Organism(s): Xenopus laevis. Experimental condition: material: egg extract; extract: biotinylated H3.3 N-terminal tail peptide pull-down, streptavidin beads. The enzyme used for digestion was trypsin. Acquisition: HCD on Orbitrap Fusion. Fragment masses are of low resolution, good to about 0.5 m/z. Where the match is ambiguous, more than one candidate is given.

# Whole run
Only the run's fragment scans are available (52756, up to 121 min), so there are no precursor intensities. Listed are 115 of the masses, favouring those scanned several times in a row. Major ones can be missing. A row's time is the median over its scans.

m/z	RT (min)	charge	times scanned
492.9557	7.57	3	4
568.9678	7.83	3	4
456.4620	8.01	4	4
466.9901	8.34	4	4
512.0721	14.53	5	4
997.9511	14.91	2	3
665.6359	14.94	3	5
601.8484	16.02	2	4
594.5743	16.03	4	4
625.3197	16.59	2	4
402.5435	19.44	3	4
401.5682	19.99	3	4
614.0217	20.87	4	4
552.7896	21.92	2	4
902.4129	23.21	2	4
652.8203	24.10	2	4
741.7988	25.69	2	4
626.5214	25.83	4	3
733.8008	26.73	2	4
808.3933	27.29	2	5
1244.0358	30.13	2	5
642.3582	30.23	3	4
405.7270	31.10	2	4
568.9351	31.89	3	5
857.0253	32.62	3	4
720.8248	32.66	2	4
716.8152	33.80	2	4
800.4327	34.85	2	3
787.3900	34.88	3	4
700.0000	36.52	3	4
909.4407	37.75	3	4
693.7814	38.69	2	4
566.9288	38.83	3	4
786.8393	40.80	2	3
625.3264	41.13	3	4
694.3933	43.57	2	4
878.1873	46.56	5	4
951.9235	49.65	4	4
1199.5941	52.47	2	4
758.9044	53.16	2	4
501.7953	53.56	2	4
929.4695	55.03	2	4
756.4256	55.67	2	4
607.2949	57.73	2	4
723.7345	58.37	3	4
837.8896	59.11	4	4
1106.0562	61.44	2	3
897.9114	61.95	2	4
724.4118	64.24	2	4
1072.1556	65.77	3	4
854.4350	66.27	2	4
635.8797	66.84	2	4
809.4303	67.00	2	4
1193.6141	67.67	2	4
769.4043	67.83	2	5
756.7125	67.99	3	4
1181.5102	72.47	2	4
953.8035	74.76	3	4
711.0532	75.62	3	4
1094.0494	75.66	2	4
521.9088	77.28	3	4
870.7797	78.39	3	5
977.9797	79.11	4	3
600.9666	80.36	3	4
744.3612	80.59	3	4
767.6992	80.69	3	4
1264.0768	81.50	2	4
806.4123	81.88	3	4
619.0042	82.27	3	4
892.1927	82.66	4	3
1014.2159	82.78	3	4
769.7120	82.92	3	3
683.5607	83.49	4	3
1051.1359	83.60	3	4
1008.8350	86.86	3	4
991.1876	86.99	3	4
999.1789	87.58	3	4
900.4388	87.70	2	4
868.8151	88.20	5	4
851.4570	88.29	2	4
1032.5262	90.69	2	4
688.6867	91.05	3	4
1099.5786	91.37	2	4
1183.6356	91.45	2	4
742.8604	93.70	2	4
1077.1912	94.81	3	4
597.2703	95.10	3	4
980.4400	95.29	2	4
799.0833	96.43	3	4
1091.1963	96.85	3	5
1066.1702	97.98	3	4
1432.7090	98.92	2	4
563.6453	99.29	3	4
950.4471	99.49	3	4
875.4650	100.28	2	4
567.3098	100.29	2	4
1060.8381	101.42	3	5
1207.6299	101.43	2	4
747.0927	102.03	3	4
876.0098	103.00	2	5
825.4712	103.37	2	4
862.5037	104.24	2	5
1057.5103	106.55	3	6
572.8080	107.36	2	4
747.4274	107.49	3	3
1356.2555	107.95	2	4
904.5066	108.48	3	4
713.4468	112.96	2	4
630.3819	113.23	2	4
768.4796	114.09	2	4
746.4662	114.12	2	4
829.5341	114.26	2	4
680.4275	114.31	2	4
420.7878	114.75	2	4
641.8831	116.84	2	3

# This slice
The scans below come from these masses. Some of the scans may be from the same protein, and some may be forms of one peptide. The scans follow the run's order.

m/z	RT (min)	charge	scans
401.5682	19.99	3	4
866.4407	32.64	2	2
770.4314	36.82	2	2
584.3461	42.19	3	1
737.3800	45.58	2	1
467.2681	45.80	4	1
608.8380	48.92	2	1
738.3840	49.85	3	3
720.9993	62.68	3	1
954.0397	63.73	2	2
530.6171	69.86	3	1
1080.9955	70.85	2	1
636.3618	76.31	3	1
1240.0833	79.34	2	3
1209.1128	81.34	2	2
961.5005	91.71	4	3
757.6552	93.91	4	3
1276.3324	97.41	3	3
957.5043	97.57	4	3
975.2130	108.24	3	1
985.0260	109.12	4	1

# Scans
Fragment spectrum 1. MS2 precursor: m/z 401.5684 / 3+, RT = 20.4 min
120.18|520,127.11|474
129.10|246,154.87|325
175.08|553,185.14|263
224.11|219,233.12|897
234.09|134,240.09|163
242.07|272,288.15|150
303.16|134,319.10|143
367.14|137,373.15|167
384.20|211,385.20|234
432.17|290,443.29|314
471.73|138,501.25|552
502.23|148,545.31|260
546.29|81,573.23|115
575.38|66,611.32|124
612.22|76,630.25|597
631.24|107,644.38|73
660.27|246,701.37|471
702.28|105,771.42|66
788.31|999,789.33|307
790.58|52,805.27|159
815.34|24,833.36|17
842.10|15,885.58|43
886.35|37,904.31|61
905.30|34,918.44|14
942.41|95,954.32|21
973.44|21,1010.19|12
Interpretation: FIGPSAEVVRK
Confidence: very strong, 99%
Annotation:
120.18	immonium F
129.10	y1-H2O
233.12	a2
303.16	y2
384.20	y3-H2O
385.20	y3-NH3
443.29	y8++
471.73	y9++
501.25	y4
573.23	b6
630.25	y5
631.24	y5 M+1
701.37	y6
771.42	y7-NH3
788.31	y7
789.33	y7 M+1
885.58	y8
942.41	y9

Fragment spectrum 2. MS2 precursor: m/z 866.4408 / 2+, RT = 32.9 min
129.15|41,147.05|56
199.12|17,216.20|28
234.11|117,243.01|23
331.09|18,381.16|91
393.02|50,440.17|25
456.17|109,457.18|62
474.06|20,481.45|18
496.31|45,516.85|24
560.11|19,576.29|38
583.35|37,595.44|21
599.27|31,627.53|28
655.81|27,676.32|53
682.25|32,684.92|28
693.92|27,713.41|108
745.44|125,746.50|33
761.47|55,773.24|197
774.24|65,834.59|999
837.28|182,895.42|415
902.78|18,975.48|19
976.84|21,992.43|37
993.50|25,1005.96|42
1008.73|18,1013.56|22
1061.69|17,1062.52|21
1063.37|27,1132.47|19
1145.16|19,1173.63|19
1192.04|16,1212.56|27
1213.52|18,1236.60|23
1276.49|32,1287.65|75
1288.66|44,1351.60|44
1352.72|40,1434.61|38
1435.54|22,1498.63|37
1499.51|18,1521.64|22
Interpretation: IEGRPGATLPPM[+15.9949]DFSK
Confidence: very strong, 99%
Annotation:
147.05	y1
216.20	y2-H2O
234.11	y2
243.01	b2
381.16	y3
456.17	b4
496.31	y4
676.32	b13++
745.44	y14++
837.28	y7
895.42	b9
975.48	b10-NH3
992.43	b10
993.50	b10 M+1
1236.60	b12
1276.49	y12
1351.60	b13
1352.72	b13 M+1
1498.63	b14
1499.51	b14 M+1

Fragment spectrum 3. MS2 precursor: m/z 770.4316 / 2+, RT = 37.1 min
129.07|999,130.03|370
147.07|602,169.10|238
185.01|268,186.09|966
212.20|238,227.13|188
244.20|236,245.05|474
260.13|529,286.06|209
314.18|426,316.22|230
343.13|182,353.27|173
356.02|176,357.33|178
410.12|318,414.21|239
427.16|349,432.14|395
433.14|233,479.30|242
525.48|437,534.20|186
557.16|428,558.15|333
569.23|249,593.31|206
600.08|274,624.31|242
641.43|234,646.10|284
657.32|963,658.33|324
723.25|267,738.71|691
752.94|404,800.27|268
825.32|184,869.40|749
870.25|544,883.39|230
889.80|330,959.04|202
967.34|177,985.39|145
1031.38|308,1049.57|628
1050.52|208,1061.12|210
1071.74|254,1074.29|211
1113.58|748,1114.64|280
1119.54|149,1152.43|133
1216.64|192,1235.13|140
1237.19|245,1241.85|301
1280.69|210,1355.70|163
Interpretation: GQIGAPM[+15.9949]PGKVIDIK
Confidence: very strong, 99%
Annotation:
129.07	y1-H2O
147.07	y1
169.10	b2-NH3
186.09	b2
260.13	y2
356.02	b4
410.12	b5-NH3
427.16	b5
557.16	y10++
569.23	y5-H2O
593.31	y11++
825.32	b9
869.40	y8
1113.58	y10
1114.64	y10 M+1
1280.69	b13

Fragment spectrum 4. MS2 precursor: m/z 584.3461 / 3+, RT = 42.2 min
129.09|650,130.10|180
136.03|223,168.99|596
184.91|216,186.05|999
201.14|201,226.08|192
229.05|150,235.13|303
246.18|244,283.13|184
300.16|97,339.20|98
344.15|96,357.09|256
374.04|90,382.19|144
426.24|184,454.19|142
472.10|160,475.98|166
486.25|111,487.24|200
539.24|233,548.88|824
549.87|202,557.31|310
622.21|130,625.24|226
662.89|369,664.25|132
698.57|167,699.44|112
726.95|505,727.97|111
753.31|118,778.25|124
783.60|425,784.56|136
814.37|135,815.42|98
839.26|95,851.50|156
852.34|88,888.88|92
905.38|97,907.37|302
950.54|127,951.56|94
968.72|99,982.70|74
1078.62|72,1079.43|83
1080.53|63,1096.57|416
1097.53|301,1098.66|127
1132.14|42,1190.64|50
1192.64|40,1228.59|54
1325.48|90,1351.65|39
Relative to scan 3, the neutral mass is about 211.17 Da heavier. The peaks in common include that scan's b2. Shifted by that mass, divided by the ion's charge: scan 3's y10++ to 662.89 (y12++ here), y11++ to 698.57 (y13++ here).
Interpretation: GQIGAPMPGKVIDIKVK
Confidence: very strong, 99%
Annotation:
129.09	y1-H2O
168.99	b2-NH3
186.05	b2
229.05	y2-NH3
246.18	y2
339.20	b4-NH3
374.04	y3
472.10	y8++
487.24	y4
548.88	y10++
662.89	y12++
698.57	y13++
726.95	y14++
753.31	b15++
783.60	y15++
814.37	y7
982.70	y9-NH3
1078.62	y10-H2O
1096.57	y10
1097.53	y10 M+1

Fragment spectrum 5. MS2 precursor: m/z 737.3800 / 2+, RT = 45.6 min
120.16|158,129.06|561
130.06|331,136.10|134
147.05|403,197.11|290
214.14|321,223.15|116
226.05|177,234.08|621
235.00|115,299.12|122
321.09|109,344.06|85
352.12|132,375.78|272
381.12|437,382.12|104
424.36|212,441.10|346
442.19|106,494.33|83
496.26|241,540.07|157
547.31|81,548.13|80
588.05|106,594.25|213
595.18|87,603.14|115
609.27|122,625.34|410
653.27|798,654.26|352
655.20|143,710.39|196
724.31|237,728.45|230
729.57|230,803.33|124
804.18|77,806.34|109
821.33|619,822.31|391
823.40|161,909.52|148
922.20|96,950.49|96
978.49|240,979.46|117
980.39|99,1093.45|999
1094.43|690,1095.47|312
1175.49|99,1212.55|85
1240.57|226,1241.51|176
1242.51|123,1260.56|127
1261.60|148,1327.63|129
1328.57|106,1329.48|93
Against scan 2, the neutral mass is about 258.12 Da lighter. Recurring here: that scan's y1, y2, y3 and y4. Shifted by that mass, divided by the ion's charge: scan 2's b12 to 978.49 (b10 here), b13 to 1093.45 (b11 here), b13++ to 547.31 (b11++ here), b14 to 1240.57 (b12 here).
Interpretation: GRPGATLPPMDFSK
Confidence: very strong, 99%
Annotation:
120.16	immonium F
129.06	y1-H2O
147.05	y1
197.11	b2-NH3
214.14	b2
234.08	y2
375.78	b8++
381.12	y3
382.12	y3 M+1
424.36	b9++
496.26	y4
547.31	b11++
609.27	y5-H2O
653.27	b7
654.26	b7 M+1
724.31	y6
728.45	prec-H2O++
803.33	y7-H2O
804.18	y7-H2O M+1
821.33	y7
822.31	y7 M+1
950.49	a10
978.49	b10
979.46	b10 M+1
1093.45	b11
1094.43	b11 M+1
1212.55	a12
1240.57	b12
1241.51	b12 M+1
1260.56	y12
1327.63	b13
1328.57	b13 M+1

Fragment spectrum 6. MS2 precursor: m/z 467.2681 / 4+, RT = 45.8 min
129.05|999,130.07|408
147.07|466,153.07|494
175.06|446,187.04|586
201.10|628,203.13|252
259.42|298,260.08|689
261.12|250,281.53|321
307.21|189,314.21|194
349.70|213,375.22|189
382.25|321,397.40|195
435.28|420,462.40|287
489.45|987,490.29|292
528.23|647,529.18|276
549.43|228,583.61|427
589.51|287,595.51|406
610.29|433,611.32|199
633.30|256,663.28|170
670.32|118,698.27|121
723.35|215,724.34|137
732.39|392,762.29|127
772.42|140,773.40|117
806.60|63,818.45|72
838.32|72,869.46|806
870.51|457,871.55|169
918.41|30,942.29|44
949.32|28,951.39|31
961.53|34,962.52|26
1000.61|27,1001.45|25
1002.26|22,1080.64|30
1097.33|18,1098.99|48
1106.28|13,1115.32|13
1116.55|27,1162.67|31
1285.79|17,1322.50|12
Compared with scan 3, this peptide measures about 326.19 Da heavier. Shared peaks include that scan's y1, y2 and y8.
Interpretation: DVKGQIGAPMPGKVIDIK
Confidence: very strong, 99%
Annotation:
129.05	y1-H2O
147.07	y1
187.04	a2
201.10	b4++
260.08	y2
349.70	b7++
375.22	y3
382.25	b4-H2O
435.28	y8++
528.23	b5
529.18	b5 M+1
549.43	y10++
670.32	y13++ or a7
698.27	b7
762.29	y15++
772.42	y7
869.46	y8
870.51	y8 M+1
1000.61	y9
1080.64	y10-NH3

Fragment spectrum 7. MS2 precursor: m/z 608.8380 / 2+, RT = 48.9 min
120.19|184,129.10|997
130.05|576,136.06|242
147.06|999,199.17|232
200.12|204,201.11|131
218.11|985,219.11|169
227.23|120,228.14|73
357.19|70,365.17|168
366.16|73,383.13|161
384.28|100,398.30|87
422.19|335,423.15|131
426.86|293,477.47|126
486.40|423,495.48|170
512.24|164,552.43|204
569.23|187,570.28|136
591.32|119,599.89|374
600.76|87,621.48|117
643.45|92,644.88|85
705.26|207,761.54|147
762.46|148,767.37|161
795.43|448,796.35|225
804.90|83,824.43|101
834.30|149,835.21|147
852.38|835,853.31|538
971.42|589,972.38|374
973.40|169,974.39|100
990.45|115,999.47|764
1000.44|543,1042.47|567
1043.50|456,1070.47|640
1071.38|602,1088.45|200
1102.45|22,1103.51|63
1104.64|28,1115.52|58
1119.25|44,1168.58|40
Interpretation: LLREGPEGFAK
Confidence: very strong, 99%
Annotation:
129.10	y1-H2O
147.06	y1
199.17	a2
218.11	y2
227.23	b2
365.17	y3 or b3-H2O
383.13	b3
398.30	b7++
422.19	y4
423.15	y4 M+1
426.86	b8++
512.24	b4
552.43	y10++
569.23	b5
599.89	prec-H2O++
705.26	y7
767.37	a7
795.43	b7
796.35	b7 M+1
824.43	a8
834.30	y8
852.38	b8
853.31	b8 M+1
990.45	y9
999.47	b9
1000.44	b9 M+1
1070.47	b10
1103.51	y10
1104.64	y10 M+1

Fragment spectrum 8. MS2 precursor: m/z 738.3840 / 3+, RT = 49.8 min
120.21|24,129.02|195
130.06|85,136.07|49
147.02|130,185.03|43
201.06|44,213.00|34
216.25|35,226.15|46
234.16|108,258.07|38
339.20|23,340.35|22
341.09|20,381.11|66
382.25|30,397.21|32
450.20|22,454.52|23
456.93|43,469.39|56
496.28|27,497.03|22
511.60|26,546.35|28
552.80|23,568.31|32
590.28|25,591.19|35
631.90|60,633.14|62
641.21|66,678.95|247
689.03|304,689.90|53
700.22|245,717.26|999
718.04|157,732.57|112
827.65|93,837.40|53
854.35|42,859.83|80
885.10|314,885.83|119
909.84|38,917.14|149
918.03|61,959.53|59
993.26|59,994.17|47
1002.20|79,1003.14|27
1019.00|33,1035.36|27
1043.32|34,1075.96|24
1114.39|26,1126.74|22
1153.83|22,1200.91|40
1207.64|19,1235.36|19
Against scan 2, the neutral mass is about 481.26 Da heavier. The peaks in common include scan 2's y1, y2, y3, y4 and y7. Shifted by that mass, divided by the ion's charge: scan 2's b13++ to 917.14 (b17++ here).
Interpretation: DLPRIEGRPGATLPPM[+15.9949]DFSK
Confidence: very strong, 99%
Annotation:
120.21	immonium F
129.02	y1-H2O
147.02	y1
201.06	a2
234.16	y2
381.11	y3
469.39	b8++
496.28	y4
546.35	b10++
590.28	y11++
689.03	b13++
700.22	y19+++
717.26	y13++
732.57	prec-H2O+++
837.40	y7
917.14	b17++

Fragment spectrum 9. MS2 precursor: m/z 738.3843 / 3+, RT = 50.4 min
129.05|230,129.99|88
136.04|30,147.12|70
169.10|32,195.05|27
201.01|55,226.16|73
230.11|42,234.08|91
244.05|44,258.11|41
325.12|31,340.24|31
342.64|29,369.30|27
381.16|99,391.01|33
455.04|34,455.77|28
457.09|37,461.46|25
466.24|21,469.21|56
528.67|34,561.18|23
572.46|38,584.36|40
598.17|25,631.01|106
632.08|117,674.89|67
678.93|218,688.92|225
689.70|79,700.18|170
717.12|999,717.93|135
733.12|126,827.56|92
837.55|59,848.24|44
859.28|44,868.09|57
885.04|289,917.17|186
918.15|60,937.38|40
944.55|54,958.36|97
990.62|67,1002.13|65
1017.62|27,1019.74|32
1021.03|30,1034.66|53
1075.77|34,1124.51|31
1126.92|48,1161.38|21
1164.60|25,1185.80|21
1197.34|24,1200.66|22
The same precursor as scan 8. Recurring here: scan 8's b13++, b17++, y1, y2, y3, y7, y13++ and y19+++.
Interpretation: DLPRIEGRPGATLPPM[+15.9949]DFSK
Confidence: very strong, 99%
Annotation:
129.05	y1-H2O
147.12	y1
201.01	a2
234.08	y2
381.16	y3
632.08	b12++
688.92	b13++
700.18	y19+++
717.12	y13++
837.55	y7
917.17	b17++
937.38	b8
944.55	y17++
990.62	b18++
1017.62	b9-NH3

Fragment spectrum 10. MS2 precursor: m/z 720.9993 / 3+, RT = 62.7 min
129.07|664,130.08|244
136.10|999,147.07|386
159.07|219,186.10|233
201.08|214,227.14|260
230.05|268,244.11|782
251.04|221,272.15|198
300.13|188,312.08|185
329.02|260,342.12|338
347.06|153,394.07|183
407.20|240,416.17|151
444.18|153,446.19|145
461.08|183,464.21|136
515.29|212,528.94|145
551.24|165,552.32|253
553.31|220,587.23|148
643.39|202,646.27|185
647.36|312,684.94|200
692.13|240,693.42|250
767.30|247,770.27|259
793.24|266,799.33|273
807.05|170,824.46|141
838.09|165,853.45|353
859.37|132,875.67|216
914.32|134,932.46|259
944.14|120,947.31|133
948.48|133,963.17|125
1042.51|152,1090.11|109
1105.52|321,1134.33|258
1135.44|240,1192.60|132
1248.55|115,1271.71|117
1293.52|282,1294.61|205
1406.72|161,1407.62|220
Interpretation: GKYDDITPEDIM[+15.9949]SAAMYPK
Confidence: strong, 90%
Not ruled out: GKYDDITPEDIMSAAM[+15.9949]YPK (very weak, 5%)
Annotation for the first candidate:
129.07	y1-H2O
136.10	immonium Y
147.07	y1
186.10	b2
244.11	y2
407.20	y3
446.19	b4-H2O or b8++
464.21	b4
684.94	y12++
692.13	b6
767.30	y7
793.24	b7
914.32	y8
1134.33	b10

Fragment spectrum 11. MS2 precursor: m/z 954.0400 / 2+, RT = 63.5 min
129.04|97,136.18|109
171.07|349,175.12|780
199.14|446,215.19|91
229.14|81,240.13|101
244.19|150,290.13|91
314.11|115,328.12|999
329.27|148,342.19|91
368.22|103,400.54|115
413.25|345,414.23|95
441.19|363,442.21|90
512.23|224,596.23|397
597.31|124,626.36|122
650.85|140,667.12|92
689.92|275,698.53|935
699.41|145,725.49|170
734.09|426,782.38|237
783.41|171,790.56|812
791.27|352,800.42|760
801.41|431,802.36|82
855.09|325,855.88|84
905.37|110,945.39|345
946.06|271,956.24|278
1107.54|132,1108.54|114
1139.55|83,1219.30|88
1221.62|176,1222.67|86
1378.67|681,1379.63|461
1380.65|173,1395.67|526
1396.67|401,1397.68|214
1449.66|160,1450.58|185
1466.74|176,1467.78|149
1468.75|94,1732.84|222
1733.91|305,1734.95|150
Interpretation: VVEIAPAAQLDLQLRDR
Confidence: strong, 90%
Annotation:
171.07	a2
175.12	y1
199.14	b2
290.13	y2
328.12	b3
413.25	a4
441.19	b4
442.21	b4 M+1
512.23	b5
698.53	y12++
734.09	y13++
782.38	y6-H2O
790.56	y14++
800.42	y6
801.41	y6 M+1
855.09	y15++
945.39	prec-H2O++
1107.54	b11
1108.54	b11 M+1
1139.55	y9-NH3
1378.67	y12-NH3
1379.63	y12-NH3 M+1
1395.67	y12
1396.67	y12 M+1
1449.66	y13-NH3
1466.74	y13
1467.78	y13 M+1
1732.84	b16

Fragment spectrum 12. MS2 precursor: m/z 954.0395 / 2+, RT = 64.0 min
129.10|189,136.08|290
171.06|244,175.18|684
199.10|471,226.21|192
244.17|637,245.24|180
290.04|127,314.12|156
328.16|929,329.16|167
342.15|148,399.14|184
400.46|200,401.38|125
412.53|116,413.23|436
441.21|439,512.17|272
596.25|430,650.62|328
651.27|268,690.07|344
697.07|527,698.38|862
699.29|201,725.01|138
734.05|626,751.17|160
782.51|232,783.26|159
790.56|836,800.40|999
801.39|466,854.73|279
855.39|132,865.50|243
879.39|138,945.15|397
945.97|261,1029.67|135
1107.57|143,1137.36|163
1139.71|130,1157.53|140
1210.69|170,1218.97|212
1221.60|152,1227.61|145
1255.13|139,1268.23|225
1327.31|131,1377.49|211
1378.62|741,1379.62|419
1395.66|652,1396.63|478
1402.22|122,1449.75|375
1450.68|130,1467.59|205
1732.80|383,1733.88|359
The same precursor as scan 11. Recurring here: that scan's y1, y2, y6, y12, y12++, y13++, y14++ and y15++.
Interpretation: VVEIAPAAQLDLQLRDR
Confidence: very strong, 99%
Annotation:
171.06	a2
175.18	y1
199.10	b2
290.04	y2
328.16	b3
413.23	a4
441.21	b4
512.17	b5
698.38	y12++
725.01	y13-H2O++
734.05	y13++
782.51	y6-H2O
790.56	y14++
800.40	y6
801.39	y6 M+1
855.39	y15++
879.39	b9
945.15	prec-H2O++
1107.57	b11
1210.69	y10-NH3
1227.61	y10
1395.66	y12
1396.63	y12 M+1
1449.75	y13-NH3
1450.68	y13-NH3 M+1
1732.80	b16
1733.88	b16 M+1

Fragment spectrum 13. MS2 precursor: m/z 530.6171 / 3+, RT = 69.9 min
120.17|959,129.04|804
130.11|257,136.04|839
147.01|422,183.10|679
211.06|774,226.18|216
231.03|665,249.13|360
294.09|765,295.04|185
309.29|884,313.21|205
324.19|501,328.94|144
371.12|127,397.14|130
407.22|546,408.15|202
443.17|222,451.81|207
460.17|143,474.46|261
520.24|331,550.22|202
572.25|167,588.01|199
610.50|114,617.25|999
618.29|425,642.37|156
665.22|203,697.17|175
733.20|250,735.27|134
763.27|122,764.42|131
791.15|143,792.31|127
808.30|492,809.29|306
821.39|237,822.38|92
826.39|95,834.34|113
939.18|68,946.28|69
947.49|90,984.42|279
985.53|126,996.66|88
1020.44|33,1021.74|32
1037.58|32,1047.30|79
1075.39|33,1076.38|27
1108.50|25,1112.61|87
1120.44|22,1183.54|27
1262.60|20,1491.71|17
Interpretation: EFSNKYGFPIIFK
Confidence: very strong, 99%
Annotation:
120.17	immonium F
129.04	y1-H2O
136.04	immonium Y
147.01	y1
249.13	a2
294.09	y2
309.29	y5++
407.22	y3
408.15	y3 M+1
460.17	b4-H2O
520.24	y4
617.25	y5
618.29	y5 M+1
764.42	y6
808.30	b7-H2O
809.29	b7-H2O M+1
821.39	y7
822.38	y7 M+1
826.39	b7
984.42	y8
985.53	y8 M+1
1112.61	y9
1183.54	b10

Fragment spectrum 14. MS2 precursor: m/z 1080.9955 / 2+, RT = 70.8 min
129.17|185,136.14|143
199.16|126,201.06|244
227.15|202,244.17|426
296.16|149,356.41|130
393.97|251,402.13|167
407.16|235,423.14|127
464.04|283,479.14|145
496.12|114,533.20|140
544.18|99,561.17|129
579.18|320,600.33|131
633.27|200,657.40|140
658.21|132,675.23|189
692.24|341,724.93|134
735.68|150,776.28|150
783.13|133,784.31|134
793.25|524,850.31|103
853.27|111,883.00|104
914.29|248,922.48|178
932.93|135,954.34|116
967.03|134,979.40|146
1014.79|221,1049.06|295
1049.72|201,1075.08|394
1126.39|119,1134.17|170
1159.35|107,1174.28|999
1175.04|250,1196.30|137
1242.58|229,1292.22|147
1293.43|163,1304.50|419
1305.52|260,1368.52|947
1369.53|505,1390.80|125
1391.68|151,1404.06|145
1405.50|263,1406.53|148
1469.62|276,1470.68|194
The same neutral mass as scan 10, in a different charge state, but 8 min later. A modification may sit on another residue here, which would move the fragments between the two sites. Recurring here: scan 10's b4, b6, b7, y2, y3 and y8.
Interpretation: GKYDDITPEDIMSAAM[+15.9949]YPK
Confidence: strong, 90%
Not ruled out: GKYDDITPEDIM[+15.9949]SAAMYPK (very weak, 10%)
Annotation for the first candidate:
136.14	immonium Y
227.15	y2-NH3
244.17	y2
407.16	y3
464.04	b4
561.17	b5-H2O
579.18	b5
675.23	b6-NH3
692.24	b6
776.28	b7-NH3
793.25	b7
914.29	y8
1368.52	y12
1369.53	y12 M+1
1469.62	y13
1470.68	y13 M+1

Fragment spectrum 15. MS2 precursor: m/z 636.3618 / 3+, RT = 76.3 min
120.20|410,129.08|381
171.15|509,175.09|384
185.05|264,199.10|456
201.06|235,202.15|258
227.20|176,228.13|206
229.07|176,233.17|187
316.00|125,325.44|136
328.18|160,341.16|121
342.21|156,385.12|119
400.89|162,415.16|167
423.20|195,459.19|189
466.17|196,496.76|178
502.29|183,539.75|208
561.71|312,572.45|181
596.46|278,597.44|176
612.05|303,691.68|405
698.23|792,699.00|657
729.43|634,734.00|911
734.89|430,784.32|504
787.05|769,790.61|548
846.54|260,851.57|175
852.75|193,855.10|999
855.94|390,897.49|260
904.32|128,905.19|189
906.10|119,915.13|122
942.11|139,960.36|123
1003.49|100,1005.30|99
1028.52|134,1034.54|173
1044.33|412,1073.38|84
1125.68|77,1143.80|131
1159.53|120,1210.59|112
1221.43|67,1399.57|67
Same neutral mass as scan 12, at another charge, but 12 min later. Shared peaks include that scan's b2, b3, y1, y12++, y13++, y14++ and y15++.
Interpretation: VVEIAPAAQLDLQLRDR
Confidence: very strong, 99%
Annotation:
171.15	a2
175.09	y1
199.10	b2
328.18	b3
400.89	y6++
423.20	b4-H2O
466.17	y12+++
496.76	b10++
698.23	y12++
734.00	y13++
790.61	y14++
855.10	y15++
897.49	y7-H2O
904.32	y16++
1028.52	y8

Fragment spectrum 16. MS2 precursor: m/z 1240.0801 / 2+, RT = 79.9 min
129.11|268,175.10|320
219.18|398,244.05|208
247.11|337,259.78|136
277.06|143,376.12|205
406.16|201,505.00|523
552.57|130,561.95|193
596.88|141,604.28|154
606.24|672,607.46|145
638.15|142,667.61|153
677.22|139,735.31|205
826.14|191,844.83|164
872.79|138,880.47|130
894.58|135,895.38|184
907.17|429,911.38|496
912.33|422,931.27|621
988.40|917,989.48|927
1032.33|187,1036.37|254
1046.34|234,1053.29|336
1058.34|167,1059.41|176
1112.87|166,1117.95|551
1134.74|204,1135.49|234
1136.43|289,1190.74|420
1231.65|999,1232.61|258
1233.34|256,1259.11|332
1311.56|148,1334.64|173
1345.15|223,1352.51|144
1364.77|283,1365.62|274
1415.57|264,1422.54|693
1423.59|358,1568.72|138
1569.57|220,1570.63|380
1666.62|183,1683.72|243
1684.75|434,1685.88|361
Interpretation: VFEEYKDFGTQFGPVECLNTR
Confidence: very strong, 99%
Annotation:
175.10	y1
219.18	a2
247.11	b2
376.12	b3
505.00	b4
606.24	y5
735.31	y6
911.38	b7
931.27	y8
988.40	y9
1058.34	b8
1135.49	y10
1190.74	y20++
1364.77	y12
1365.62	y12 M+1
1568.72	y14
1666.62	y15-NH3
1683.72	y15

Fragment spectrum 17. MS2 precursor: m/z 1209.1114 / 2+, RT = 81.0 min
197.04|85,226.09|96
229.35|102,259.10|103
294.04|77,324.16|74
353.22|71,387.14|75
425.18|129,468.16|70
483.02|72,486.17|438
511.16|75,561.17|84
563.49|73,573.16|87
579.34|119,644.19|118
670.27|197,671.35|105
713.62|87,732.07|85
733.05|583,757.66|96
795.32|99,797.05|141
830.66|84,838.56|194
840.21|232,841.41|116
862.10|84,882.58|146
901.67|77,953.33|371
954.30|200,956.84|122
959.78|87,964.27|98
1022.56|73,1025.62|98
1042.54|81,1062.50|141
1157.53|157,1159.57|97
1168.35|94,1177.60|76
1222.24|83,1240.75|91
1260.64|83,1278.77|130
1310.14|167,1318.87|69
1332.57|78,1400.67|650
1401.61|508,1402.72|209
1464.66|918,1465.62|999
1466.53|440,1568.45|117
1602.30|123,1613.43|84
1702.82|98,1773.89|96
Interpretation: ASPSSVDPVIPPIPM[+15.9949]NEPPPGFR
Confidence: strong, 90%
Annotation:
511.16	b6-H2O
573.16	y5
644.19	b7
670.27	y6
671.35	y6 M+1
733.05	y13++
840.21	b9
841.41	b9 M+1
953.33	b10
954.30	b10 M+1
1022.56	a11
1157.53	y10
1260.64	b13
1464.66	y13
1465.62	y13 M+1
1773.89	y16

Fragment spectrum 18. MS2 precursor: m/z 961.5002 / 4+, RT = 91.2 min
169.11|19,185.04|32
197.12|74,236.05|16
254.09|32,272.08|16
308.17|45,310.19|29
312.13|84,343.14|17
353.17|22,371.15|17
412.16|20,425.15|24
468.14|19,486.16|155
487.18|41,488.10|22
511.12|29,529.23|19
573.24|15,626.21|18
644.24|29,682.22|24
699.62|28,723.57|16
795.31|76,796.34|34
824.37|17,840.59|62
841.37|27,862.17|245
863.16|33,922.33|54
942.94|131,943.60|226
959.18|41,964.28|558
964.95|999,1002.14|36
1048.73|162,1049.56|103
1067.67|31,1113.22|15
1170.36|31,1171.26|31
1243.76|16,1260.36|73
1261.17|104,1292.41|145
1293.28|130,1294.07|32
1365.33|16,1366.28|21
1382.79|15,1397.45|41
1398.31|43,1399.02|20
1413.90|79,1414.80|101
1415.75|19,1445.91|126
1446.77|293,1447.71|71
Compared with scan 17, this peptide measures about 1425.76 Da heavier. The peaks in common include that scan's b7 and b9. Moved by the same mass, divided by the ion's charge: scan 17's y13++ to 1445.91 (y26++ here).
Interpretation: ASPSSVDPVIPPIPM[+15.9949]NEPPPGFRDILLREGPEGFAK
Confidence: strong, 90%
Annotation:
644.24	b7
699.62	y19+++
840.59	b9
862.17	y23+++
964.28	y26+++
1002.14	y27+++
1048.73	y19++ or b21++
1067.67	y29+++
1170.36	y21++
1292.41	y23++
1397.45	y25++
1445.91	y26++

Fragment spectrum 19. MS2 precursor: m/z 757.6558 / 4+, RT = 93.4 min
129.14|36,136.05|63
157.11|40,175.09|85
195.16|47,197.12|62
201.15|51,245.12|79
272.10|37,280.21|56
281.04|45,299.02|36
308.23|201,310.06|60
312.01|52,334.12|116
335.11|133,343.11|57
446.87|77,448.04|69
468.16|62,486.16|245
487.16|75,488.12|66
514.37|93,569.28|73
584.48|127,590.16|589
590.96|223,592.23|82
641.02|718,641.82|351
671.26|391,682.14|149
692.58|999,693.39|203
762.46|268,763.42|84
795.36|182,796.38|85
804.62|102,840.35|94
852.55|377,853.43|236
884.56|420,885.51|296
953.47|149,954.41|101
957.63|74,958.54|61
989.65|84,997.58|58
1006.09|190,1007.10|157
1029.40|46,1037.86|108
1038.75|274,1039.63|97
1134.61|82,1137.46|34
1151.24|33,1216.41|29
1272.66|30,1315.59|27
Against scan 17, the neutral mass is about 610.39 Da heavier. Recurring here: scan 17's b9 and b10. Shifted by that mass, divided by the ion's charge: scan 17's y13++ to 1037.86 (y18++ here).
Interpretation: ASPSSVDPVIPPIPM[+15.9949]NEPPPGFRDILLR
Confidence: very strong, 99%
Annotation:
157.11	y1-H2O
175.09	y1
201.15	y3++
343.11	b4
514.37	y4
590.16	y15+++
592.23	y10++
641.02	y11++
692.58	y18+++
762.46	y13++
840.35	b9
884.56	y15++
953.47	b10
954.41	b10 M+1
989.65	y8 or y17++
1037.86	y18++

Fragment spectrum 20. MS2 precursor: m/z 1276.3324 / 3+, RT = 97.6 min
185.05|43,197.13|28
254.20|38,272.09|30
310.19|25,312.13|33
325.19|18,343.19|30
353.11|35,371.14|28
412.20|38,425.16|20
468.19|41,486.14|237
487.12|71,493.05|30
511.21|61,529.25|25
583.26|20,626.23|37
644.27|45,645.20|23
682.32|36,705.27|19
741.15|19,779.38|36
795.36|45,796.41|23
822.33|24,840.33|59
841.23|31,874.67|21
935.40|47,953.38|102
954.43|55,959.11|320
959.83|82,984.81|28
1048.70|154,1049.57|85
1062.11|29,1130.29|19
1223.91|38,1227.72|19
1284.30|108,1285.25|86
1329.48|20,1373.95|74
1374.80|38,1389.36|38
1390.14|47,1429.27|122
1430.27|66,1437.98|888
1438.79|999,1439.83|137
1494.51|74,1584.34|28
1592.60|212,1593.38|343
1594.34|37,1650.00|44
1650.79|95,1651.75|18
Against scan 18, the neutral mass is about 16.00 Da lighter. Recurring here: that scan's b7 and b9. Moved by the same mass, divided by the ion's charge: scan 18's y23++ to 1284.30, y25++ to 1389.36, y26++ to 1437.98, y26+++ to 959.11.
Interpretation: ASPSSVDPVIPPIPMNEPPPGFRDILLREGPEGFAK
Confidence: strong, 90%
Annotation:
343.19	b4
353.11	y7++
412.20	b5-H2O
511.21	b6-H2O
529.25	b6
626.23	b7-H2O
644.27	b7
645.20	b7 M+1
705.27	y7
741.15	b8
822.33	b9-H2O
840.33	b9
841.23	b9 M+1
874.67	y15++
935.40	b10-H2O
953.38	b10
959.11	y26+++
1048.70	y19++
1284.30	y23++
1389.36	y25++
1437.98	y26++
1494.51	y27++
1592.60	y29++
1650.00	y30++

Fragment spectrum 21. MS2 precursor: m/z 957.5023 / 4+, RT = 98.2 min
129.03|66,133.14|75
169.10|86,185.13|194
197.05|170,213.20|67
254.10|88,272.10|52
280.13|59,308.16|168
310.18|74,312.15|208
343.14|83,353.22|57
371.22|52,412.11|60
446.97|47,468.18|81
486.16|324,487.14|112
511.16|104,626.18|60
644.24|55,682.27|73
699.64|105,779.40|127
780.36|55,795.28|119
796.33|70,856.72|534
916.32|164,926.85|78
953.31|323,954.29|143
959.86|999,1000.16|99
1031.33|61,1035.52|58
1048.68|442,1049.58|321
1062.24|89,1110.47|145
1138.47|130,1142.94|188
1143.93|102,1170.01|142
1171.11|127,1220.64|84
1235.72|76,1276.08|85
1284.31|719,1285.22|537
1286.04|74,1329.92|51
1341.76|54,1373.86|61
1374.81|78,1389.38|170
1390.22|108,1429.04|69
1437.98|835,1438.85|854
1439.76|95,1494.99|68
The same neutral mass as scan 20, at another charge. The peaks in common include scan 20's b4, b7, y7++, y19++, y23++, y25++ and y26++.
Interpretation: ASPSSVDPVIPPIPMNEPPPGFRDILLREGPEGFAK
Confidence: strong, 90%
Annotation:
343.14	b4
353.22	y7++
371.22	b8++
412.11	b5-H2O
511.16	b6-H2O
626.18	b7-H2O
644.24	b7
699.64	y19+++
856.72	y23+++
1000.16	y18++
1048.68	y19++
1062.24	y29+++
1170.01	y21++
1235.72	y22++
1284.31	y23++
1389.38	y25++
1437.98	y26++

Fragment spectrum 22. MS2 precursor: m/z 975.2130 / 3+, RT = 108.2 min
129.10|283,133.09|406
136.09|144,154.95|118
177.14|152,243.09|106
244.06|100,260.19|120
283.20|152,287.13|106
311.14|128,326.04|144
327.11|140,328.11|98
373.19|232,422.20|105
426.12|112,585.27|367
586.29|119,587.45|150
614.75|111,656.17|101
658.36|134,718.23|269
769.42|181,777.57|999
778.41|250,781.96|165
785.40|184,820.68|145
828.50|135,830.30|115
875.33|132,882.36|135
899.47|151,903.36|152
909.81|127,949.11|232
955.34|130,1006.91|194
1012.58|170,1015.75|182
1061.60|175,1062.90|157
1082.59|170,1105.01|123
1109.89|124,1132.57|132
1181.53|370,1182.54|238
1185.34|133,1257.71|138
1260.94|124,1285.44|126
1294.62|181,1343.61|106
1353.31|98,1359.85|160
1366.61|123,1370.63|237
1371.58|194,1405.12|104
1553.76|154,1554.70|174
Interpretation: [-17.0265]-QKADEAYLIGKGLPPVQAYLSIPDIIK
Confidence: very strong, 99%
Annotation:
129.10	y1-H2O
136.09	immonium Y
243.09	y2-NH3
260.19	y2
311.14	b3
373.19	y3
426.12	b4
585.27	y5
586.29	y5 M+1
777.57	y14++
785.40	y7
955.34	y18++
1061.60	y9
1105.01	b21-NH3++ or b21-H2O++
1132.57	y10
1185.34	y22++
1257.71	b12
1359.85	y12
1370.63	b13
1371.58	b13 M+1
1553.76	y14
1554.70	y14 M+1

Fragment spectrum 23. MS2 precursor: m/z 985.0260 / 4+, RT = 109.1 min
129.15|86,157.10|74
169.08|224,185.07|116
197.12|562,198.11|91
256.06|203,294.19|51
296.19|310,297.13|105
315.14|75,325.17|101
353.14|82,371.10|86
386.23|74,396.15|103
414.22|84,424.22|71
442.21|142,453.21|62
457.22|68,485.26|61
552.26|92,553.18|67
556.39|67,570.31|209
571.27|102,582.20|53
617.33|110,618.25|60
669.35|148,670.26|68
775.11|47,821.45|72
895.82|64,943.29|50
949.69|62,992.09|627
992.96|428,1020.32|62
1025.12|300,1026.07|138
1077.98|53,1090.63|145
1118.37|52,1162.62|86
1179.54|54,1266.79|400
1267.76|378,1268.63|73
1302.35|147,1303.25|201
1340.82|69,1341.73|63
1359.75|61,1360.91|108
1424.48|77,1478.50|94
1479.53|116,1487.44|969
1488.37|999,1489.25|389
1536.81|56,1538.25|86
Relative to scan 13, the neutral mass is about 2347.25 Da heavier. The peaks in common include that scan's y2, y5 and y7.
Interpretation: AIAVSAGVPVVPGTDAPISCLTEAKEFSNKYGFPIIFK
Confidence: strong, 90%
Annotation:
157.10	a2
185.07	b2
256.06	b3
294.19	y2
414.22	a5
424.22	b5-H2O
442.21	b5
485.26	a6
552.26	b7-H2O
570.31	b7
571.27	b7 M+1
617.33	y5
669.35	b8
670.26	b8 M+1
821.45	y7
992.09	y27+++
1025.12	y28+++
1090.63	a13 or y30+++
1266.79	y22++
1302.35	y23++
1359.75	y24++
1487.44	y27++
1536.81	y28++

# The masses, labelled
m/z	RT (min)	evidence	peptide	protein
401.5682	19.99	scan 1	FIGPSAEVVRK	a variant or close relative of Pyruvate carboxylase (A0A1L8GCZ4)
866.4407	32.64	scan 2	IEGRPGATLPPM[+15.9949]DFSK	a variant or close relative of Pyruvate carboxylase (A0A1L8GCZ4)
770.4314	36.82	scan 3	GQIGAPM[+15.9949]PGKVIDIK	a variant or close relative of Pyruvate carboxylase (A0A1L8GCZ4)
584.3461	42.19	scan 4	GQIGAPMPGKVIDIKVK	a variant or close relative of Pyruvate carboxylase (A0A1L8GCZ4)
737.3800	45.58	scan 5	GRPGATLPPMDFSK	a variant or close relative of Pyruvate carboxylase (A0A1L8GCZ4)
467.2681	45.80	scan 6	DVKGQIGAPMPGKVIDIK	a variant or close relative of Pyruvate carboxylase (A0A1L8GCZ4)
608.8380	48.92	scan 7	LLREGPEGFAK	a variant or close relative of Pyruvate carboxylase (A0A1L8GCZ4)
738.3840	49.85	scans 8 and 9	DLPRIEGRPGATLPPM[+15.9949]DFSK	a variant or close relative of Pyruvate carboxylase (A0A1L8GCZ4)
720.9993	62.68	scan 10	GKYDDITPEDIM[+15.9949]SAAMYPK (site uncertain)	a variant or close relative of Pyruvate carboxylase (A0A1L8GCZ4)
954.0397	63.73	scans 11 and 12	VVEIAPAAQLDLQLRDR	a variant or close relative of Pyruvate carboxylase (A0A1L8GCZ4)
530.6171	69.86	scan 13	EFSNKYGFPIIFK	a variant or close relative of Pyruvate carboxylase (A0A1L8GCZ4)
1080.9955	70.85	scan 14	GKYDDITPEDIMSAAM[+15.9949]YPK (site uncertain)	a variant or close relative of Pyruvate carboxylase (A0A1L8GCZ4)
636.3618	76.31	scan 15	VVEIAPAAQLDLQLRDR	a variant or close relative of Pyruvate carboxylase (A0A1L8GCZ4)
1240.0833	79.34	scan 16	VFEEYKDFGTQFGPVECLNTR	a variant or close relative of Pyruvate carboxylase (A0A1L8GCZ4)
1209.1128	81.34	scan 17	ASPSSVDPVIPPIPM[+15.9949]NEPPPGFR	a variant or close relative of Pyruvate carboxylase (A0A1L8GCZ4)
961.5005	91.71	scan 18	ASPSSVDPVIPPIPM[+15.9949]NEPPPGFRDILLREGPEGFAK	a variant or close relative of Pyruvate carboxylase (A0A1L8GCZ4)
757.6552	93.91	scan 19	ASPSSVDPVIPPIPM[+15.9949]NEPPPGFRDILLR	a variant or close relative of Pyruvate carboxylase (A0A1L8GCZ4)
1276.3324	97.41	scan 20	ASPSSVDPVIPPIPMNEPPPGFRDILLREGPEGFAK	a variant or close relative of Pyruvate carboxylase (A0A1L8GCZ4)
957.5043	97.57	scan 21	ASPSSVDPVIPPIPMNEPPPGFRDILLREGPEGFAK	a variant or close relative of Pyruvate carboxylase (A0A1L8GCZ4)
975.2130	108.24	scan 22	[-17.0265]-QKADEAYLIGKGLPPVQAYLSIPDIIK	a variant or close relative of Pyruvate carboxylase (A0A1L8GCZ4)
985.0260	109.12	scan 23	AIAVSAGVPVVPGTDAPISCLTEAKEFSNKYGFPIIFK	a variant or close relative of Pyruvate carboxylase (A0A1L8GCZ4)

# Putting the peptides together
- Scans 1, 2, 3, 4, 5, 6, 7, 8, 9, 10, 11, 12, 13, 14, 15, 16, 17, 18, 19, 20, 21, 22 and 23: 17 peptides of Pyruvate carboxylase (LOC108715122, A0A1L8GCZ4) or of its close relatives.